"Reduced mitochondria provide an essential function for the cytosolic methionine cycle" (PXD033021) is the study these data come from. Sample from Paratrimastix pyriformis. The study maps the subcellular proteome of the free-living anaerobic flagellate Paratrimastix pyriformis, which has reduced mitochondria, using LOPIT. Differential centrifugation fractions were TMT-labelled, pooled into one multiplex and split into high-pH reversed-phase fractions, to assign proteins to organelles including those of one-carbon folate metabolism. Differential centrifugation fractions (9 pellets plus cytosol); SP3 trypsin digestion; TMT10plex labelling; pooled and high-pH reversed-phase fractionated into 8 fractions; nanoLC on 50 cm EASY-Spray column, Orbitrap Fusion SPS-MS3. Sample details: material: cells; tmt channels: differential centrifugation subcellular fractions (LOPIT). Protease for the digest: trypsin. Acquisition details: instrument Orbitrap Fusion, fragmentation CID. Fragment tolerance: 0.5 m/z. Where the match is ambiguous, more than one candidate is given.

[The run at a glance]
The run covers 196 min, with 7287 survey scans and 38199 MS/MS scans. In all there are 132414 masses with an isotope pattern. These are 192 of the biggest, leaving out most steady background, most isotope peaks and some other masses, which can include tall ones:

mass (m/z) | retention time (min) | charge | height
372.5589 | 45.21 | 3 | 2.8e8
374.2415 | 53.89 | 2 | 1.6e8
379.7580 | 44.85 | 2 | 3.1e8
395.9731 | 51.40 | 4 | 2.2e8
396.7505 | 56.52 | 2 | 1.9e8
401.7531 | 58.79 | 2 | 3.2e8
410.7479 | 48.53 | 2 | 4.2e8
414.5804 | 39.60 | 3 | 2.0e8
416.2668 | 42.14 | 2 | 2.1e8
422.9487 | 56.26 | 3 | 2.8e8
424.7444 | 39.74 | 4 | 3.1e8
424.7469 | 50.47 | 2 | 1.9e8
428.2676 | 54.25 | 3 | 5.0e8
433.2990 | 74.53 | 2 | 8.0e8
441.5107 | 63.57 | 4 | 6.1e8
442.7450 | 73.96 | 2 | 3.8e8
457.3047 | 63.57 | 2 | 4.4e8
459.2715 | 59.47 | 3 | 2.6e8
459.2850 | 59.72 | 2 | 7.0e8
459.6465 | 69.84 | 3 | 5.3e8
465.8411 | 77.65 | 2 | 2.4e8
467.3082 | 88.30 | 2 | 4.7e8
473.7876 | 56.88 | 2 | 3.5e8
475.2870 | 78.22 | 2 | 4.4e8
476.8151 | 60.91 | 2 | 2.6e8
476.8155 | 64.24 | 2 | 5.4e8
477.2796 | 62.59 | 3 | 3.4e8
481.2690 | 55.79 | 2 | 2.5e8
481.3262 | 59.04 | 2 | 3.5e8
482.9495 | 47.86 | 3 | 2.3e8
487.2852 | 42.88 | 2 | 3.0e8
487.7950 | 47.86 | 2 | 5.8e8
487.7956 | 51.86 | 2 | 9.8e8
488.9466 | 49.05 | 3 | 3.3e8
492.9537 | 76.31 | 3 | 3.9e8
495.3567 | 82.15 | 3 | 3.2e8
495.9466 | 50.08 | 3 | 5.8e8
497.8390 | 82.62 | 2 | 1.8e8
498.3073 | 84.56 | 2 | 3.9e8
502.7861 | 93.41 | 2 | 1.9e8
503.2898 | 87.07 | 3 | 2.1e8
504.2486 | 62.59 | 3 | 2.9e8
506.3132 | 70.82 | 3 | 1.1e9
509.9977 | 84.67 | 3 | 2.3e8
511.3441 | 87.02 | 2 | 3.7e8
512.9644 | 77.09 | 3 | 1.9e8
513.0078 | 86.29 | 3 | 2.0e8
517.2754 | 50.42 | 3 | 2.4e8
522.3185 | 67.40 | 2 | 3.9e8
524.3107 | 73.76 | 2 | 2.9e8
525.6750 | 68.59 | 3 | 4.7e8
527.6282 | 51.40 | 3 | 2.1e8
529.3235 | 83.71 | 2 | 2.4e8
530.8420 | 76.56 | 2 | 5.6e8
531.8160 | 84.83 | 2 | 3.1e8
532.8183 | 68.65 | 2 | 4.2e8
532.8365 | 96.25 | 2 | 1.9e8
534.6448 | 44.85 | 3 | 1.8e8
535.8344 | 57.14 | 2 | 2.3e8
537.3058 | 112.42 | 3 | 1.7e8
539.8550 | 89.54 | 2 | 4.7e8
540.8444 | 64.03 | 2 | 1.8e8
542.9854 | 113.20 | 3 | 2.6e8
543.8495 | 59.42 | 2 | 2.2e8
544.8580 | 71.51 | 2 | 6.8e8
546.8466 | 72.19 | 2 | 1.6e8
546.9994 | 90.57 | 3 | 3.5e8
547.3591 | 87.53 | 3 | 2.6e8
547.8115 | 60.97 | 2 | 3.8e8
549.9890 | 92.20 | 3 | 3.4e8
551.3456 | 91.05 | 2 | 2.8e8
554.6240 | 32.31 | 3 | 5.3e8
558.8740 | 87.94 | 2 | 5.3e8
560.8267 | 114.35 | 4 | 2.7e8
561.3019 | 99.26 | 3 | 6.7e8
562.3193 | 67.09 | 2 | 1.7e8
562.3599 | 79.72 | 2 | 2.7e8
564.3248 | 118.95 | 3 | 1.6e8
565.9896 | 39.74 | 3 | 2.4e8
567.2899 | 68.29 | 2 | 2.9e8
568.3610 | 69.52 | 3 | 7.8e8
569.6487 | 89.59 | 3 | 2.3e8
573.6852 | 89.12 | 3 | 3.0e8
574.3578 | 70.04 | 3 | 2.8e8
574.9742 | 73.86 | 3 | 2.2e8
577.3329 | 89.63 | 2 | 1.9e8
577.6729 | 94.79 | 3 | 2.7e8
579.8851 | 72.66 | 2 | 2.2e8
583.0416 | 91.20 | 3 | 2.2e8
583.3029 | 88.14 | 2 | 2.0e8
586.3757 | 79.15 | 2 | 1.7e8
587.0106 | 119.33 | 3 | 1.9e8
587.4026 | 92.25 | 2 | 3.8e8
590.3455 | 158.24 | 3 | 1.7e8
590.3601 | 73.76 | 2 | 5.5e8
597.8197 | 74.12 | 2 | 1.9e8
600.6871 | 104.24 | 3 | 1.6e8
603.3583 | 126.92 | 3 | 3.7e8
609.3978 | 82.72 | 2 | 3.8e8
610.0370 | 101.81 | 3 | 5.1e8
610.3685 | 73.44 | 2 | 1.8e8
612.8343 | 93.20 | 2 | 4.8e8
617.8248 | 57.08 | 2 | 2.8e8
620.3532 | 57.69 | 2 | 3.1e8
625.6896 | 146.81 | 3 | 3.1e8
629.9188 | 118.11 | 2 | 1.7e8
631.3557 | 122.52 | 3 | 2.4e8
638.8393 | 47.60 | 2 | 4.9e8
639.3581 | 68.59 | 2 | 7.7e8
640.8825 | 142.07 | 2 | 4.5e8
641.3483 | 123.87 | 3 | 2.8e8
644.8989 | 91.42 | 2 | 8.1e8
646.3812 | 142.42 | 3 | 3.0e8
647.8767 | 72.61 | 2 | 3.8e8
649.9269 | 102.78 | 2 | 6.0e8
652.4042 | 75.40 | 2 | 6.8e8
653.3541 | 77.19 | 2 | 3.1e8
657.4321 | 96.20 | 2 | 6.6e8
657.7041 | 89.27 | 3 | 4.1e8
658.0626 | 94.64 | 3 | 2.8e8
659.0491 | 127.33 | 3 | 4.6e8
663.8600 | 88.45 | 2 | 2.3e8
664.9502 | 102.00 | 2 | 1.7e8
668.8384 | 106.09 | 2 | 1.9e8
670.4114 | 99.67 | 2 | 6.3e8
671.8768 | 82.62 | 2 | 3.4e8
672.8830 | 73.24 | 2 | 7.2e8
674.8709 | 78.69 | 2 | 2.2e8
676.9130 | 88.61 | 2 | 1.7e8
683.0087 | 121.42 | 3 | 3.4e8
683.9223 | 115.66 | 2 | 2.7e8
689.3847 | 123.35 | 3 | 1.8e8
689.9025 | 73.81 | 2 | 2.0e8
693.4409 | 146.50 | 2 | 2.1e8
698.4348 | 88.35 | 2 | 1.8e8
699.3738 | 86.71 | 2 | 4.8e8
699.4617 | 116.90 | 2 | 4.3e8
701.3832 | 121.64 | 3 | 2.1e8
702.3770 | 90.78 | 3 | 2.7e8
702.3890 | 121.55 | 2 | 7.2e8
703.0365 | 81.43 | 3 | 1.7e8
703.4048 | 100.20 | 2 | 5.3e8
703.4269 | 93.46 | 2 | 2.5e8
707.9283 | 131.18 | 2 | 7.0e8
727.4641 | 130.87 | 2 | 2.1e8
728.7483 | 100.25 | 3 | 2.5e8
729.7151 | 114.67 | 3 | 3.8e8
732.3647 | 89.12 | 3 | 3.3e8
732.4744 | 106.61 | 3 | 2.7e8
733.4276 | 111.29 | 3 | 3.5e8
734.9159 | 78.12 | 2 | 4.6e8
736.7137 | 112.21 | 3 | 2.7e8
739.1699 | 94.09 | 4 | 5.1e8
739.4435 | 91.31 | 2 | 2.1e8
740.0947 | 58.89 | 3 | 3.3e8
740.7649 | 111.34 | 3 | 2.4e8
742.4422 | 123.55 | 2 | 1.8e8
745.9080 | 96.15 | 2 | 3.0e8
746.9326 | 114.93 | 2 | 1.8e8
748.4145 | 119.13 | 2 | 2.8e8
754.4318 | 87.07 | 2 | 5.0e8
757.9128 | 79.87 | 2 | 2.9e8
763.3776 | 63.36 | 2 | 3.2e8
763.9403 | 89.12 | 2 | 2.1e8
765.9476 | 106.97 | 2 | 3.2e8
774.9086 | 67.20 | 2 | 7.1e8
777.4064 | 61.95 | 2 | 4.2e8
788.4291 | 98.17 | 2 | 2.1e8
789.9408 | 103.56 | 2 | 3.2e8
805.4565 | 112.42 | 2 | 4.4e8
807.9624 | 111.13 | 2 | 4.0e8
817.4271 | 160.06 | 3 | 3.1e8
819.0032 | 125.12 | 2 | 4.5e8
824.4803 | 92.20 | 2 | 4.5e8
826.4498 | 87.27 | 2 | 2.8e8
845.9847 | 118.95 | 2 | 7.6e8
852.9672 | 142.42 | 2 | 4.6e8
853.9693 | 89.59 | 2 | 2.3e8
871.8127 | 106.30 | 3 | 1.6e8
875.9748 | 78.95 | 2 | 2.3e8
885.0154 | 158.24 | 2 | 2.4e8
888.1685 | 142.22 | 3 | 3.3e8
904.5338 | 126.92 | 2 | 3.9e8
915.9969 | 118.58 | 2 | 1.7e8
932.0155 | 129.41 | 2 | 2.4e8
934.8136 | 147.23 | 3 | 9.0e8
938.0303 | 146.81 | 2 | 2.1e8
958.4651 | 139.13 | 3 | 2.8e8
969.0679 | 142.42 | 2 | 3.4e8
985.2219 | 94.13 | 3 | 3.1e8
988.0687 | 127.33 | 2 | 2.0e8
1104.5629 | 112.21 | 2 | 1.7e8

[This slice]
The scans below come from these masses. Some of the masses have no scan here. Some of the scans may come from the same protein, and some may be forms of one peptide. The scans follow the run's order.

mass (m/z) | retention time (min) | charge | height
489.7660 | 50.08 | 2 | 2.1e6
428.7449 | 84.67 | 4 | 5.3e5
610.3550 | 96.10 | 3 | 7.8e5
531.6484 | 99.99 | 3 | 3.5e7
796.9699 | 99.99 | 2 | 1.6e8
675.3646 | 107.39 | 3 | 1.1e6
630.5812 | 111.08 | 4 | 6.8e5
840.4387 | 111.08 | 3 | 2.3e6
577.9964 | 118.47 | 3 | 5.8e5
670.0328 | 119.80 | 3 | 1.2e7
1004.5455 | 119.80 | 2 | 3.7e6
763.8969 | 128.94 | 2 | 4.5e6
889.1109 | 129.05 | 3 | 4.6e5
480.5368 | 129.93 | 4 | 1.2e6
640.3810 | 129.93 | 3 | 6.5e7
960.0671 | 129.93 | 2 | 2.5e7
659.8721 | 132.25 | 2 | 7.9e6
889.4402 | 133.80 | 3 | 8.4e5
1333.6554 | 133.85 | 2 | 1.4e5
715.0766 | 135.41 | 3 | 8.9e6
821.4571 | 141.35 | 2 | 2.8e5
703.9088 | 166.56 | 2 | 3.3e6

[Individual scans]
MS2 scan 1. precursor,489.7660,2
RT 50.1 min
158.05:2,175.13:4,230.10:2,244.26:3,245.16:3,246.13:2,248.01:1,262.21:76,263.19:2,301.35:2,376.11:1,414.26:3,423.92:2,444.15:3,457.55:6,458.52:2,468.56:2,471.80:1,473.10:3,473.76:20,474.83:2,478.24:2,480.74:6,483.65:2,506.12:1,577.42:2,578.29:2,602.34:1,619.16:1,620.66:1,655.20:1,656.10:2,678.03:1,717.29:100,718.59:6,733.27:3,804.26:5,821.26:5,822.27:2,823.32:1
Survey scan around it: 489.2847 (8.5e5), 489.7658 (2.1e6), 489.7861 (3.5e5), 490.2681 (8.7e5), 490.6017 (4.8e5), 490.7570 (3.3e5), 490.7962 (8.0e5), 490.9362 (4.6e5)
Interpretation: [TMT6plex]-AIGMDSR 0.98
From: UDP-glucose 6-dehydrogenase (PAPYR_8989, A0ABQ8U9G9)
Annotation: 158.05 = y1-NH3, 175.13 = y1, 244.26 = y2-H2O, 245.16 = y2-NH3, 262.21 = y2, 301.35 = b1, 414.26 = b2, 480.74 = precursor-H2O²⁺, 717.29 = b5, 804.26 = b6

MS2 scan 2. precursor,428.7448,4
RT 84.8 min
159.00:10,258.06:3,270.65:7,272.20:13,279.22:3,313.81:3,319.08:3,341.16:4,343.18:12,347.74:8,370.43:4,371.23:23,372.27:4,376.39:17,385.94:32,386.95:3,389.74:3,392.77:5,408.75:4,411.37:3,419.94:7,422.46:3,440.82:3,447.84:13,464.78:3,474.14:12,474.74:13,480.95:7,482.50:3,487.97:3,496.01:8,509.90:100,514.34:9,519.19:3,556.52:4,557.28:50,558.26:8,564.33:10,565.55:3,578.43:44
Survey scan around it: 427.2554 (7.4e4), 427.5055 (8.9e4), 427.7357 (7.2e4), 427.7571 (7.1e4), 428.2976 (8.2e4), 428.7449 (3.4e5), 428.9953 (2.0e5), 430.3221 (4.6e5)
Interpretation: [TMT6plex]-RLADVYAHWVPR 0.99
From: UDP-glucose 6-dehydrogenase (PAPYR_8989, A0ABQ8U9G9)
Annotation: 159.00 = W immonium, 272.20 = y2, 343.18 = b4²⁺ or y8³⁺, 347.74 = y5²⁺, 371.23 = y3, 372.27 = y3 13C, 385.94 = b8³⁺, 464.78 = y7²⁺, 474.74 = b6²⁺, 509.90 = b7²⁺, 514.34 = y8²⁺, 557.28 = y4, 558.26 = y4 13C, 578.43 = b8²⁺

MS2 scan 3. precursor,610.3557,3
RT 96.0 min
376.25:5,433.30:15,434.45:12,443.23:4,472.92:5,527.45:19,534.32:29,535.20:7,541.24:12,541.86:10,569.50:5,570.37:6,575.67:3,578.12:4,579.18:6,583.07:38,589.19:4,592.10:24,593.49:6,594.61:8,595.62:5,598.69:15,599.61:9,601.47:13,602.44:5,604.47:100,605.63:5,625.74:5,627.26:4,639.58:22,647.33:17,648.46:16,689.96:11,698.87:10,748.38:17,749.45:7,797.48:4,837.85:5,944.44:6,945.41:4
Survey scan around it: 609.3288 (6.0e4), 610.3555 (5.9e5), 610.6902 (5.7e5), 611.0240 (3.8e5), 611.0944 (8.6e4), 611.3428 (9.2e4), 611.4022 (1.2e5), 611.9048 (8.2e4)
Interpretation: [TMT6plex]-IVHSMFHTITGK[TMT6plex] 0.99
From: UDP-glucose 6-dehydrogenase (PAPYR_8989, A0ABQ8U9G9)
Annotation: 376.25 = y1, 433.30 = y2, 443.23 = y6²⁺, 472.92 = b6²⁺, 534.32 = y3, 535.20 = y3 13C, 541.24 = b7²⁺, 579.18 = b3, 583.07 = b8-H2O²⁺, 592.10 = b8²⁺, 604.47 = precursor-H2O³⁺, 625.74 = y9²⁺, 647.33 = y4, 689.96 = b10-H2O²⁺, 698.87 = b10²⁺, 748.38 = y5, 749.45 = y5 13C, 797.48 = b5, 944.44 = b6, 945.41 = b6 13C

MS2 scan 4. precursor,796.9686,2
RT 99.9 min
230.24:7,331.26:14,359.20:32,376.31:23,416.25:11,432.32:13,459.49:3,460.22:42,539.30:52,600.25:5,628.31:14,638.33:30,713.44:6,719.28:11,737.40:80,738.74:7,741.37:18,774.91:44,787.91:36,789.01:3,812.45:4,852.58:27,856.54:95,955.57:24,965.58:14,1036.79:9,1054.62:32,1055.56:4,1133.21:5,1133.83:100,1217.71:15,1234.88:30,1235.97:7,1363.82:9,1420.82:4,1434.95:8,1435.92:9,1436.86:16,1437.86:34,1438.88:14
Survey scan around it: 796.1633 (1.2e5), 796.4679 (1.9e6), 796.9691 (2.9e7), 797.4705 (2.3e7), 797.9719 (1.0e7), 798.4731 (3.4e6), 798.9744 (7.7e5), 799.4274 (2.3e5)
Interpretation: [TMT6plex]-ETPALDVVYK[TMT6plex] 0.99
From: UDP-glucose 6-dehydrogenase (PAPYR_8989, A0ABQ8U9G9)
Annotation: 331.26 = a1, 359.20 = b1, 376.31 = y1, 432.32 = a2, 460.22 = b2, 539.30 = y2, 600.25 = a4, 628.31 = b4, 638.33 = y3, 713.44 = a5, 737.40 = y4, 741.37 = b5, 787.91 = precursor-H2O²⁺, 852.58 = y5, 856.54 = b6, 955.57 = b7, 965.58 = y6, 1036.79 = y7 or b8-H2O, 1054.62 = b8, 1055.56 = b8 13C, 1133.83 = y8, 1217.71 = b9, 1234.88 = y9, 1235.97 = y9 13C

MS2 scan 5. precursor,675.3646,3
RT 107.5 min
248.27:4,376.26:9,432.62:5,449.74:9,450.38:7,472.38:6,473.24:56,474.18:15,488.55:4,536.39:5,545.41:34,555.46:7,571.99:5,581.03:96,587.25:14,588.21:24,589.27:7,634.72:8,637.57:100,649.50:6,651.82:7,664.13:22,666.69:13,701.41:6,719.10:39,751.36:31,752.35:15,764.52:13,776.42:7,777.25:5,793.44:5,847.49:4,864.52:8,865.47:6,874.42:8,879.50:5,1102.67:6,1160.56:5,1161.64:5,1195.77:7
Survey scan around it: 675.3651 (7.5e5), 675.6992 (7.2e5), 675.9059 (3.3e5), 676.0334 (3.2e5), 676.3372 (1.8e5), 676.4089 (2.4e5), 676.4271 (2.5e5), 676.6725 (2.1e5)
Interpretation: [TMT6plex]-M[Oxidation]LDEGANLAIYDPK[TMT6plex] 0.90
From: UDP-glucose 6-dehydrogenase (PAPYR_8989, A0ABQ8U9G9)
Annotation: 376.26 = y1, 432.62 = y5²⁺, 473.24 = y2, 474.18 = y2 13C, 536.39 = b8-H2O²⁺, 545.41 = b8²⁺, 581.03 = b9²⁺, 587.25 = b3-H2O, 588.21 = y3, 589.27 = y3 13C, 637.57 = b10²⁺, 701.41 = y11-H2O²⁺, 719.10 = b11²⁺, 751.36 = y4, 752.35 = y4 13C, 776.42 = b12²⁺, 847.49 = y5-NH3, 864.52 = y5, 1160.56 = b9, 1161.64 = b9 13C

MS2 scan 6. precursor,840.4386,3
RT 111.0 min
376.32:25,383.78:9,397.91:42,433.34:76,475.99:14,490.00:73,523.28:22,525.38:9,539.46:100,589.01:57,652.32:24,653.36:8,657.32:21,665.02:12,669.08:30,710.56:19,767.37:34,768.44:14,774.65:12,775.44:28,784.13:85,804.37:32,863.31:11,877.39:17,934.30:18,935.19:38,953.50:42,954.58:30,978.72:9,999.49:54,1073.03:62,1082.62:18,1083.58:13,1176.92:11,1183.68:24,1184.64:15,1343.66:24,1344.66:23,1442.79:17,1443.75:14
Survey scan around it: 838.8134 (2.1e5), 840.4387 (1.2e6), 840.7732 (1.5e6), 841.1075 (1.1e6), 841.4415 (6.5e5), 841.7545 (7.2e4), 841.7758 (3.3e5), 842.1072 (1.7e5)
Interpretation: [TMT6plex]-AVEGAHAIVVC[Carbamidomethyl]TEWDEFK[TMT6plex] 0.99
From: UDP-glucose 6-dehydrogenase (PAPYR_8989, A0ABQ8U9G9)
Annotation: 376.32 = y1, 397.91 = b6²⁺, 433.34 = b7²⁺, 490.00 = b8²⁺, 523.28 = y2, 539.46 = b9²⁺, 589.01 = b10²⁺, 652.32 = y3, 653.36 = y3 13C, 657.32 = b5, 669.08 = b11²⁺, 710.56 = b12-H2O²⁺, 767.37 = y4, 768.44 = y4 13C, 784.13 = b13²⁺, 863.31 = y12²⁺, 877.39 = b14²⁺, 934.30 = b15²⁺, 953.50 = y5, 954.58 = y5 13C, 978.72 = b8, 1082.62 = y6, 1083.58 = y6 13C, 1176.92 = b10, 1183.68 = y7, 1184.64 = y7 13C, 1343.66 = y8, 1344.66 = y8 13C, 1442.79 = y9, 1443.75 = y9 13C

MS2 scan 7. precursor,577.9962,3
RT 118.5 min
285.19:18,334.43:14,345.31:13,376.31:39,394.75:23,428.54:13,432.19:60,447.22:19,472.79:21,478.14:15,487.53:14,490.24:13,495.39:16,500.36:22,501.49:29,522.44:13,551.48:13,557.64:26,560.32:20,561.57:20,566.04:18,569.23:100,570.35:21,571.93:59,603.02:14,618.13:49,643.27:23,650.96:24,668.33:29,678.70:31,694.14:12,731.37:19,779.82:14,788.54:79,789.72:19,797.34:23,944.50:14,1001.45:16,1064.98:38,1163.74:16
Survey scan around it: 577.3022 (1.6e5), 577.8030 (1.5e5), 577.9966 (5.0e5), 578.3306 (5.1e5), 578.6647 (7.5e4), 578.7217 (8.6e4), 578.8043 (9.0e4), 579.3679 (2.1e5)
Interpretation: [TMT6plex]-LFQIGFEVHSLGR 0.99
From: UDP-glucose 6-dehydrogenase (PAPYR_8989, A0ABQ8U9G9)
Annotation: 285.19 = y5²⁺, 334.43 = y6²⁺ or y9³⁺, 432.19 = y4, 472.79 = y8²⁺, 490.24 = b2, 501.49 = y9²⁺, 557.64 = y10²⁺, 569.23 = y5, 570.35 = y5 13C, 571.93 = precursor-H2O³⁺, 650.96 = b9²⁺, 668.33 = y6, 731.37 = b4, 779.82 = b12²⁺, 788.54 = b5, 789.72 = b5 13C, 797.34 = y7, 944.50 = y8, 1001.45 = y9, 1163.74 = b8

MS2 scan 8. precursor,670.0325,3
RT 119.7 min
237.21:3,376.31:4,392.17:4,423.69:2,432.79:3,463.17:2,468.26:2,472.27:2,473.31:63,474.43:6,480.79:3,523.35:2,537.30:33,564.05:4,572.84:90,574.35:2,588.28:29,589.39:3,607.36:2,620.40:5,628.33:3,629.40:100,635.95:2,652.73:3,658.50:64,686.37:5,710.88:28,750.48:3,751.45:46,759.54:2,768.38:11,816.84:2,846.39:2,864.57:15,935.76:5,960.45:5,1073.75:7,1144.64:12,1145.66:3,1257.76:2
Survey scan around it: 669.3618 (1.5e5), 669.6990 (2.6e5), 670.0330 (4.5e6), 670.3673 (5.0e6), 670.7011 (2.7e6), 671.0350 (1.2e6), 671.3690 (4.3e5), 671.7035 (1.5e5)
Against scan 5, this peptide measures about 16.00 Da lighter. Recurring here: that scan's y2, y3, y4, y5 and y5²⁺. Shifted by that mass, divided by the ion's charge: that scan's b8²⁺ to 537.30, b9 to 1144.64, b9²⁺ to 572.84, b10²⁺ to 629.40.
Interpretation: [TMT6plex]-MLDEGANLAIYDPK[TMT6plex] 0.99
From: UDP-glucose 6-dehydrogenase (PAPYR_8989, A0ABQ8U9G9)
Annotation: 237.21 = y2²⁺, 432.79 = y5²⁺, 473.31 = y2, 480.79 = b7²⁺, 537.30 = b8²⁺, 564.05 = b9-H2O²⁺, 572.84 = b9²⁺, 588.28 = y3, 620.40 = b10-H2O²⁺, 629.40 = b10²⁺, 710.88 = b11²⁺ or y11²⁺, 751.45 = y4, 768.38 = b12²⁺ or y12²⁺, 816.84 = b13²⁺, 864.57 = y5, 935.76 = y6, 960.45 = b7, 1073.75 = b8, 1144.64 = b9, 1145.66 = b9 13C, 1257.76 = b10

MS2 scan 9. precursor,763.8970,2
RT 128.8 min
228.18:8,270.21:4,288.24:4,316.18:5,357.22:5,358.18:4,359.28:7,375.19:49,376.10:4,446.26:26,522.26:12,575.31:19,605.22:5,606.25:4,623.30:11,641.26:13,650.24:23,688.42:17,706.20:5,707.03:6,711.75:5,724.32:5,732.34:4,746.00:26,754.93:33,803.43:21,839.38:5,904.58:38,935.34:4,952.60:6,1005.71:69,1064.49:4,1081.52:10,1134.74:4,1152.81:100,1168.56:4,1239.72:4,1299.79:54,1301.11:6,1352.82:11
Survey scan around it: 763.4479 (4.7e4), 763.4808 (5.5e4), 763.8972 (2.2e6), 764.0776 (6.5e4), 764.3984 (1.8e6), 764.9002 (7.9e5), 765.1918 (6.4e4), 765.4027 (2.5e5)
Interpretation: NLFFTTDLESAIR 0.99
From: UDP-glucose 6-dehydrogenase (PAPYR_8989, A0ABQ8U9G9)
Annotation: 228.18 = b2, 270.21 = y2-H2O, 288.24 = y2, 357.22 = b3-H2O, 359.28 = y3, 375.19 = b3, 376.10 = b3 13C, 446.26 = y4, 522.26 = b4, 575.31 = y5, 605.22 = b5-H2O, 623.30 = b5, 641.26 = y11-H2O²⁺, 650.24 = y11²⁺, 688.42 = y6, 707.03 = y12²⁺, 724.32 = b6, 754.93 = precursor-H2O²⁺, 803.43 = y7, 839.38 = b7, 904.58 = y8, 935.34 = b8-NH3, 952.60 = b8, 1005.71 = y9, 1064.49 = b9-NH3, 1081.52 = b9, 1134.74 = y10-H2O, 1152.81 = y10, 1168.56 = b10, 1239.72 = b11, 1299.79 = y11, 1352.82 = b12

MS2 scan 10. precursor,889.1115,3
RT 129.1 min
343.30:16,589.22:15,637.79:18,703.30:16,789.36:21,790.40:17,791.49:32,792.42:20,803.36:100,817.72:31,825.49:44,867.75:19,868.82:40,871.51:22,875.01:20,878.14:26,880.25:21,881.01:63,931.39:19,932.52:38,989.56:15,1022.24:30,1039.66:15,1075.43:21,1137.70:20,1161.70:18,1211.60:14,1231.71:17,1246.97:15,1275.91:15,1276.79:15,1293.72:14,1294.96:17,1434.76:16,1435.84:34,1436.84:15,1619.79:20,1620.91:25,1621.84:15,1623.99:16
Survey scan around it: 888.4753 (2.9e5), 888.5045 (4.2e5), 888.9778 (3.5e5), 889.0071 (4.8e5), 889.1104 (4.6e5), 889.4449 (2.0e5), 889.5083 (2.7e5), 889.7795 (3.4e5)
Interpretation: [TMT6plex]-ISSINSISELC[Carbamidomethyl]EATGADVDEVAR 0.90
From: UDP-glucose 6-dehydrogenase (PAPYR_8989, A0ABQ8U9G9)
Annotation: 343.30 = b1, 589.22 = y5, 803.36 = y7, 817.72 = b13²⁺ or y15²⁺, 867.75 = b14²⁺, 931.39 = y9, 989.56 = b17²⁺, 1075.43 = y20²⁺

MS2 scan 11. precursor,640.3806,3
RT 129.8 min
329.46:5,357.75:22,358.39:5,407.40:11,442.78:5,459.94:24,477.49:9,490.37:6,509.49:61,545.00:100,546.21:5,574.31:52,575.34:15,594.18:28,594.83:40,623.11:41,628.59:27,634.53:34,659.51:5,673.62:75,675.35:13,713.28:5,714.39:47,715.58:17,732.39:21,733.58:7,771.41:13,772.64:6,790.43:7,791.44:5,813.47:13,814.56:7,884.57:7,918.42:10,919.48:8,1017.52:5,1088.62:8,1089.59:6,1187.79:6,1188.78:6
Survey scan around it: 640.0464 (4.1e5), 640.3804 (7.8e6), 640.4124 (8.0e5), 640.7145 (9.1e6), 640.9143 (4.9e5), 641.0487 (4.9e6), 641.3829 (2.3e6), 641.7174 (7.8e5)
Interpretation: [TMT6plex]-EADIIFVAVGTPTK[TMT6plex] 0.99
From: UDP-glucose 6-dehydrogenase (PAPYR_8989, A0ABQ8U9G9)
Annotation: 442.78 = y7-H2O²⁺, 459.94 = b6²⁺, 509.49 = b7²⁺, 545.00 = b8²⁺, 574.31 = y3, 575.34 = y3 13C, 594.83 = b9²⁺, 623.11 = b10²⁺, 634.53 = precursor-H2O³⁺, 673.62 = b11²⁺, 675.35 = y4, 714.39 = y5-H2O, 715.58 = y5-H2O 13C, 732.39 = y5, 733.58 = y5 13C, 771.41 = b5, 813.47 = y6-H2O, 814.56 = y6-H2O 13C, 884.57 = y7-H2O, 918.42 = b6, 1017.52 = b7, 1088.62 = b8, 1089.59 = b8 13C, 1187.79 = b9

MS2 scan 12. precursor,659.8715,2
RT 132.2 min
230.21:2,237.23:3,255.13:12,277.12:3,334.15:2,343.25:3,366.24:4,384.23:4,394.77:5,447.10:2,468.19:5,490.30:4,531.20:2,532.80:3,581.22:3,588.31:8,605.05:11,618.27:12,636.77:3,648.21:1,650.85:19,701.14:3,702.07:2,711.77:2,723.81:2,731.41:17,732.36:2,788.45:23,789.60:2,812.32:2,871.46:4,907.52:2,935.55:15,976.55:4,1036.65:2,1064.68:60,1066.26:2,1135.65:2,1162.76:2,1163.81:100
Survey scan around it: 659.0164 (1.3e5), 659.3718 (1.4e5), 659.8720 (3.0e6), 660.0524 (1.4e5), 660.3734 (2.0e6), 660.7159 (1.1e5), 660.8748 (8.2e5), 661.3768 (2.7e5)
Compared with scan 7, the neutral mass is about 413.24 Da lighter. The peaks in common include scan 7's b2, b4, b5 and b8. Moved by the same mass: scan 7's y6 to 255.13 (y2 here), y7 to 384.23 (y3 here), y8 to 531.20 (y4 here), y9 to 588.31 (y5 here).
Interpretation: [TMT6plex]-LFQIGFEVH 0.99
From: UDP-glucose 6-dehydrogenase (PAPYR_8989, A0ABQ8U9G9)
Annotation: 237.23 = y2-H2O, 255.13 = y2, 343.25 = b1, 366.24 = y3-H2O, 384.23 = y3, 490.30 = b2, 531.20 = y4, 588.31 = y5, 618.27 = b3, 650.85 = precursor-H2O²⁺, 731.41 = b4, 732.36 = b4 13C, 788.45 = b5, 789.60 = b5 13C, 907.52 = a6, 935.55 = b6, 976.55 = y8, 1064.68 = b7, 1135.65 = a8, 1163.81 = b8

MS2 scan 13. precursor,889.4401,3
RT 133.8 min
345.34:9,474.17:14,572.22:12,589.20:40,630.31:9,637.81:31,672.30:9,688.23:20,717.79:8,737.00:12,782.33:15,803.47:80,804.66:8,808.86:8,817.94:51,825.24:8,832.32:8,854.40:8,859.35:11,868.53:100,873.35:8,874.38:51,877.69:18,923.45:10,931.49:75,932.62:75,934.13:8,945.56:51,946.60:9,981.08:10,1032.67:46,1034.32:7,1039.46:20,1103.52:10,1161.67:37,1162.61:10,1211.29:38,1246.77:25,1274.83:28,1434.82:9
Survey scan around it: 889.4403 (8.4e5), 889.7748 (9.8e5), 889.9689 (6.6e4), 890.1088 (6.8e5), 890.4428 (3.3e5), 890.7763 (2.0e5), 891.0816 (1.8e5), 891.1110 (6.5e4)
Relative to scan 10, this peptide measures about 0.99 Da heavier. The peaks in common include scan 10's y5, y7 and y9.
Interpretation: [TMT6plex]-ISSIN[Deamidated]SISELC[Carbamidomethyl]EATGADVDEVAR 0.90
From: UDP-glucose 6-dehydrogenase (PAPYR_8989, A0ABQ8U9G9)
Annotation: 345.34 = y3, 474.17 = y4, 572.22 = y5-NH3, 589.20 = y5, 630.31 = b4, 717.79 = b11²⁺, 782.33 = b12²⁺, 803.47 = y7, 804.66 = y7 13C, 808.86 = y15-H2O²⁺ or b13-H2O²⁺, 817.94 = y15²⁺ or b13²⁺, 832.32 = b6, 859.35 = b14-H2O²⁺, 868.53 = b14²⁺, 874.38 = y8, 923.45 = b16-H2O²⁺, 931.49 = y9, 945.56 = b7, 946.60 = b7 13C, 981.08 = b17-H2O²⁺, 1032.67 = b8 or y10, 1039.46 = b18²⁺, 1103.52 = y11, 1161.67 = b9 or b20²⁺, 1211.29 = b21²⁺, 1246.77 = b22²⁺ or a10, 1274.83 = b10, 1434.82 = b11

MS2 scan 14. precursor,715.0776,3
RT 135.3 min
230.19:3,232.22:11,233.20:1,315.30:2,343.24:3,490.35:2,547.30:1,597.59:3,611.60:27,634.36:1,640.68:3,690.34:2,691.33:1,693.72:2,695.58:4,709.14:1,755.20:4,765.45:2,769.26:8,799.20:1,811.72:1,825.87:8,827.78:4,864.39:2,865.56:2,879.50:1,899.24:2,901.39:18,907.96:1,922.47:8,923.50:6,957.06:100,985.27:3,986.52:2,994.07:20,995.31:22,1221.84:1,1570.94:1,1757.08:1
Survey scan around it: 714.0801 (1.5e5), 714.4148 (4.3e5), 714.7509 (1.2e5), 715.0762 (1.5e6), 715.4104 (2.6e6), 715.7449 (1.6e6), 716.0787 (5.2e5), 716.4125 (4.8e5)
Interpretation: [TMT6plex]-IFGSMVK[TMT6plex]PAFIFDGR 0.99
From: UDP-glucose 6-dehydrogenase (PAPYR_8989, A0ABQ8U9G9)
Annotation: 232.22 = y2, 315.30 = a1, 343.24 = b1, 490.35 = b2, 611.60 = b7²⁺, 634.36 = b4, 640.68 = y9²⁺, 695.58 = b9²⁺, 765.45 = b5, 769.26 = b10²⁺, 825.87 = b11²⁺, 827.78 = y13²⁺, 899.24 = b12²⁺, 901.39 = y14²⁺, 922.47 = y8, 923.50 = y8 13C, 985.27 = b14²⁺, 1221.84 = b7

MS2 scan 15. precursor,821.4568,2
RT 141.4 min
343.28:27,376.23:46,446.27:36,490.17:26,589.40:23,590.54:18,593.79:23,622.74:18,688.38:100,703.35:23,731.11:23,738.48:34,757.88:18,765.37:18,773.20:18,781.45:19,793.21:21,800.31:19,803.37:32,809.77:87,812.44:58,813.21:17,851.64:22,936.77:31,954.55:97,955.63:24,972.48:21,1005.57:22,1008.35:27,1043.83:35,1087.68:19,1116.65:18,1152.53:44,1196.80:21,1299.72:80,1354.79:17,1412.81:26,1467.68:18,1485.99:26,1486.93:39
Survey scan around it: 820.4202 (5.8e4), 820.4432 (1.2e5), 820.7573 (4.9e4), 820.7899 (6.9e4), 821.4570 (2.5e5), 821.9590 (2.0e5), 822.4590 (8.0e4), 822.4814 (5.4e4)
Compared with scan 9, the neutral mass is about 115.12 Da heavier. Recurring here: scan 9's y4, y6, y7, y9, y10 and y11. Shifted by that mass: that scan's b2 to 343.28 (b1 here), b5 to 738.48 (b4 here), b7 to 954.55 (b6 here), b11 to 1354.79 (b10 here), b12 to 1467.68 (b11 here).
Interpretation: [TMT6plex]-LFFTTDLESAIR 0.99
From: UDP-glucose 6-dehydrogenase (PAPYR_8989, A0ABQ8U9G9)
Annotation: 343.28 = b1, 446.27 = y4, 688.38 = y6, 738.48 = b4, 803.37 = y7, 812.44 = precursor-H2O²⁺, 954.55 = b6, 955.63 = b6 13C, 1005.57 = y9, 1152.53 = y10, 1299.72 = y11, 1354.79 = b10, 1467.68 = b11

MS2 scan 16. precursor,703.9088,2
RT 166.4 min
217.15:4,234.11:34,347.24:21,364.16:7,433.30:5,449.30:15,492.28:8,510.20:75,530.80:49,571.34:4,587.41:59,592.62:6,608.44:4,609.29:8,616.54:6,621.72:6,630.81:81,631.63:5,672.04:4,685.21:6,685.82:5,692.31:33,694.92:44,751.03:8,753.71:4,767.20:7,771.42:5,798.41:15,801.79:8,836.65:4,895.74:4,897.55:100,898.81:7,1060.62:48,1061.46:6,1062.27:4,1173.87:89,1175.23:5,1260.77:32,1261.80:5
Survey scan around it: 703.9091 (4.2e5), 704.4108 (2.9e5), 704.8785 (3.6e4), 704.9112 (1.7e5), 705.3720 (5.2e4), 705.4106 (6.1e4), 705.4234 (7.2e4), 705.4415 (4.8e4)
Interpretation: [TMT6plex]-DILNLVYLSQ 0.99
From: UDP-glucose 6-dehydrogenase (PAPYR_8989, A0ABQ8U9G9)
Annotation: 217.15 = y2-NH3, 234.11 = y2, 347.24 = y3, 492.28 = y4-H2O, 510.20 = y4, 571.34 = b3, 609.29 = y5, 694.92 = precursor-H2O²⁺, 798.41 = b5, 897.55 = b6, 1060.62 = b7, 1061.46 = b7 13C, 1173.87 = b8, 1260.77 = b9, 1261.80 = b9 13C

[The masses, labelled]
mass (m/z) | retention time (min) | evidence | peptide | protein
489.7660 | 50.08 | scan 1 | [TMT6plex]-AIGMDSR | UDP-glucose 6-dehydrogenase (A0ABQ8U9G9)
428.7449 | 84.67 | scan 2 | [TMT6plex]-RLADVYAHWVPR | UDP-glucose 6-dehydrogenase (A0ABQ8U9G9)
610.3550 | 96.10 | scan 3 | [TMT6plex]-IVHSMFHTITGK[TMT6plex] | UDP-glucose 6-dehydrogenase (A0ABQ8U9G9)
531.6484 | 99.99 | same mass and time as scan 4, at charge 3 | [TMT6plex]-ETPALDVVYK[TMT6plex] | UDP-glucose 6-dehydrogenase (A0ABQ8U9G9)
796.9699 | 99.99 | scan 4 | [TMT6plex]-ETPALDVVYK[TMT6plex] | UDP-glucose 6-dehydrogenase (A0ABQ8U9G9)
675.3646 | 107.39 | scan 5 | [TMT6plex]-M[Oxidation]LDEGANLAIYDPK[TMT6plex] | UDP-glucose 6-dehydrogenase (A0ABQ8U9G9)
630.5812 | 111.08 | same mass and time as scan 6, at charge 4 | [TMT6plex]-AVEGAHAIVVC[Carbamidomethyl]TEWDEFK[TMT6plex] | UDP-glucose 6-dehydrogenase (A0ABQ8U9G9)
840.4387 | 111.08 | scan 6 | [TMT6plex]-AVEGAHAIVVC[Carbamidomethyl]TEWDEFK[TMT6plex] | UDP-glucose 6-dehydrogenase (A0ABQ8U9G9)
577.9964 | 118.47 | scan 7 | [TMT6plex]-LFQIGFEVHSLGR | UDP-glucose 6-dehydrogenase (A0ABQ8U9G9)
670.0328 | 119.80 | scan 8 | [TMT6plex]-MLDEGANLAIYDPK[TMT6plex] | UDP-glucose 6-dehydrogenase (A0ABQ8U9G9)
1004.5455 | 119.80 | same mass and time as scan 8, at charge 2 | [TMT6plex]-MLDEGANLAIYDPK[TMT6plex] | UDP-glucose 6-dehydrogenase (A0ABQ8U9G9)
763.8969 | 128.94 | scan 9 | NLFFTTDLESAIR | UDP-glucose 6-dehydrogenase (A0ABQ8U9G9)
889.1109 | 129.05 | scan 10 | [TMT6plex]-ISSINSISELC[Carbamidomethyl]EATGADVDEVAR | UDP-glucose 6-dehydrogenase (A0ABQ8U9G9)
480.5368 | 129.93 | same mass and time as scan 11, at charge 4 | [TMT6plex]-EADIIFVAVGTPTK[TMT6plex] | UDP-glucose 6-dehydrogenase (A0ABQ8U9G9)
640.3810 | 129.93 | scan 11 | [TMT6plex]-EADIIFVAVGTPTK[TMT6plex] | UDP-glucose 6-dehydrogenase (A0ABQ8U9G9)
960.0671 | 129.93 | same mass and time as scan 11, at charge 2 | [TMT6plex]-EADIIFVAVGTPTK[TMT6plex] | UDP-glucose 6-dehydrogenase (A0ABQ8U9G9)
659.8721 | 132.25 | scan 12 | [TMT6plex]-LFQIGFEVH | UDP-glucose 6-dehydrogenase (A0ABQ8U9G9)
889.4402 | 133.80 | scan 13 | [TMT6plex]-ISSIN[Deamidated]SISELC[Carbamidomethyl]EATGADVDEVAR | UDP-glucose 6-dehydrogenase (A0ABQ8U9G9)
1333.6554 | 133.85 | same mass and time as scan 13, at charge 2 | [TMT6plex]-ISSIN[Deamidated]SISELC[Carbamidomethyl]EATGADVDEVAR | UDP-glucose 6-dehydrogenase (A0ABQ8U9G9)
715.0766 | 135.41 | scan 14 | [TMT6plex]-IFGSMVK[TMT6plex]PAFIFDGR | UDP-glucose 6-dehydrogenase (A0ABQ8U9G9)
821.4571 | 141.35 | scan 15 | [TMT6plex]-LFFTTDLESAIR | UDP-glucose 6-dehydrogenase (A0ABQ8U9G9)
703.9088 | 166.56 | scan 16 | [TMT6plex]-DILNLVYLSQ | UDP-glucose 6-dehydrogenase (A0ABQ8U9G9)

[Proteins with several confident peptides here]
- Scans 1, 2, 3, 4, 5, 6, 7, 8, 9, 10, 11, 12, 13, 14, 15 and 16: 14 peptides of UDP-glucose 6-dehydrogenase (PAPYR_8989, A0ABQ8U9G9). These scans cover residues 72-98, 198-209, 235-264, 284-293, 322-333, 351-374, 412-429, 436-450 and 458-470 of its 480 residues.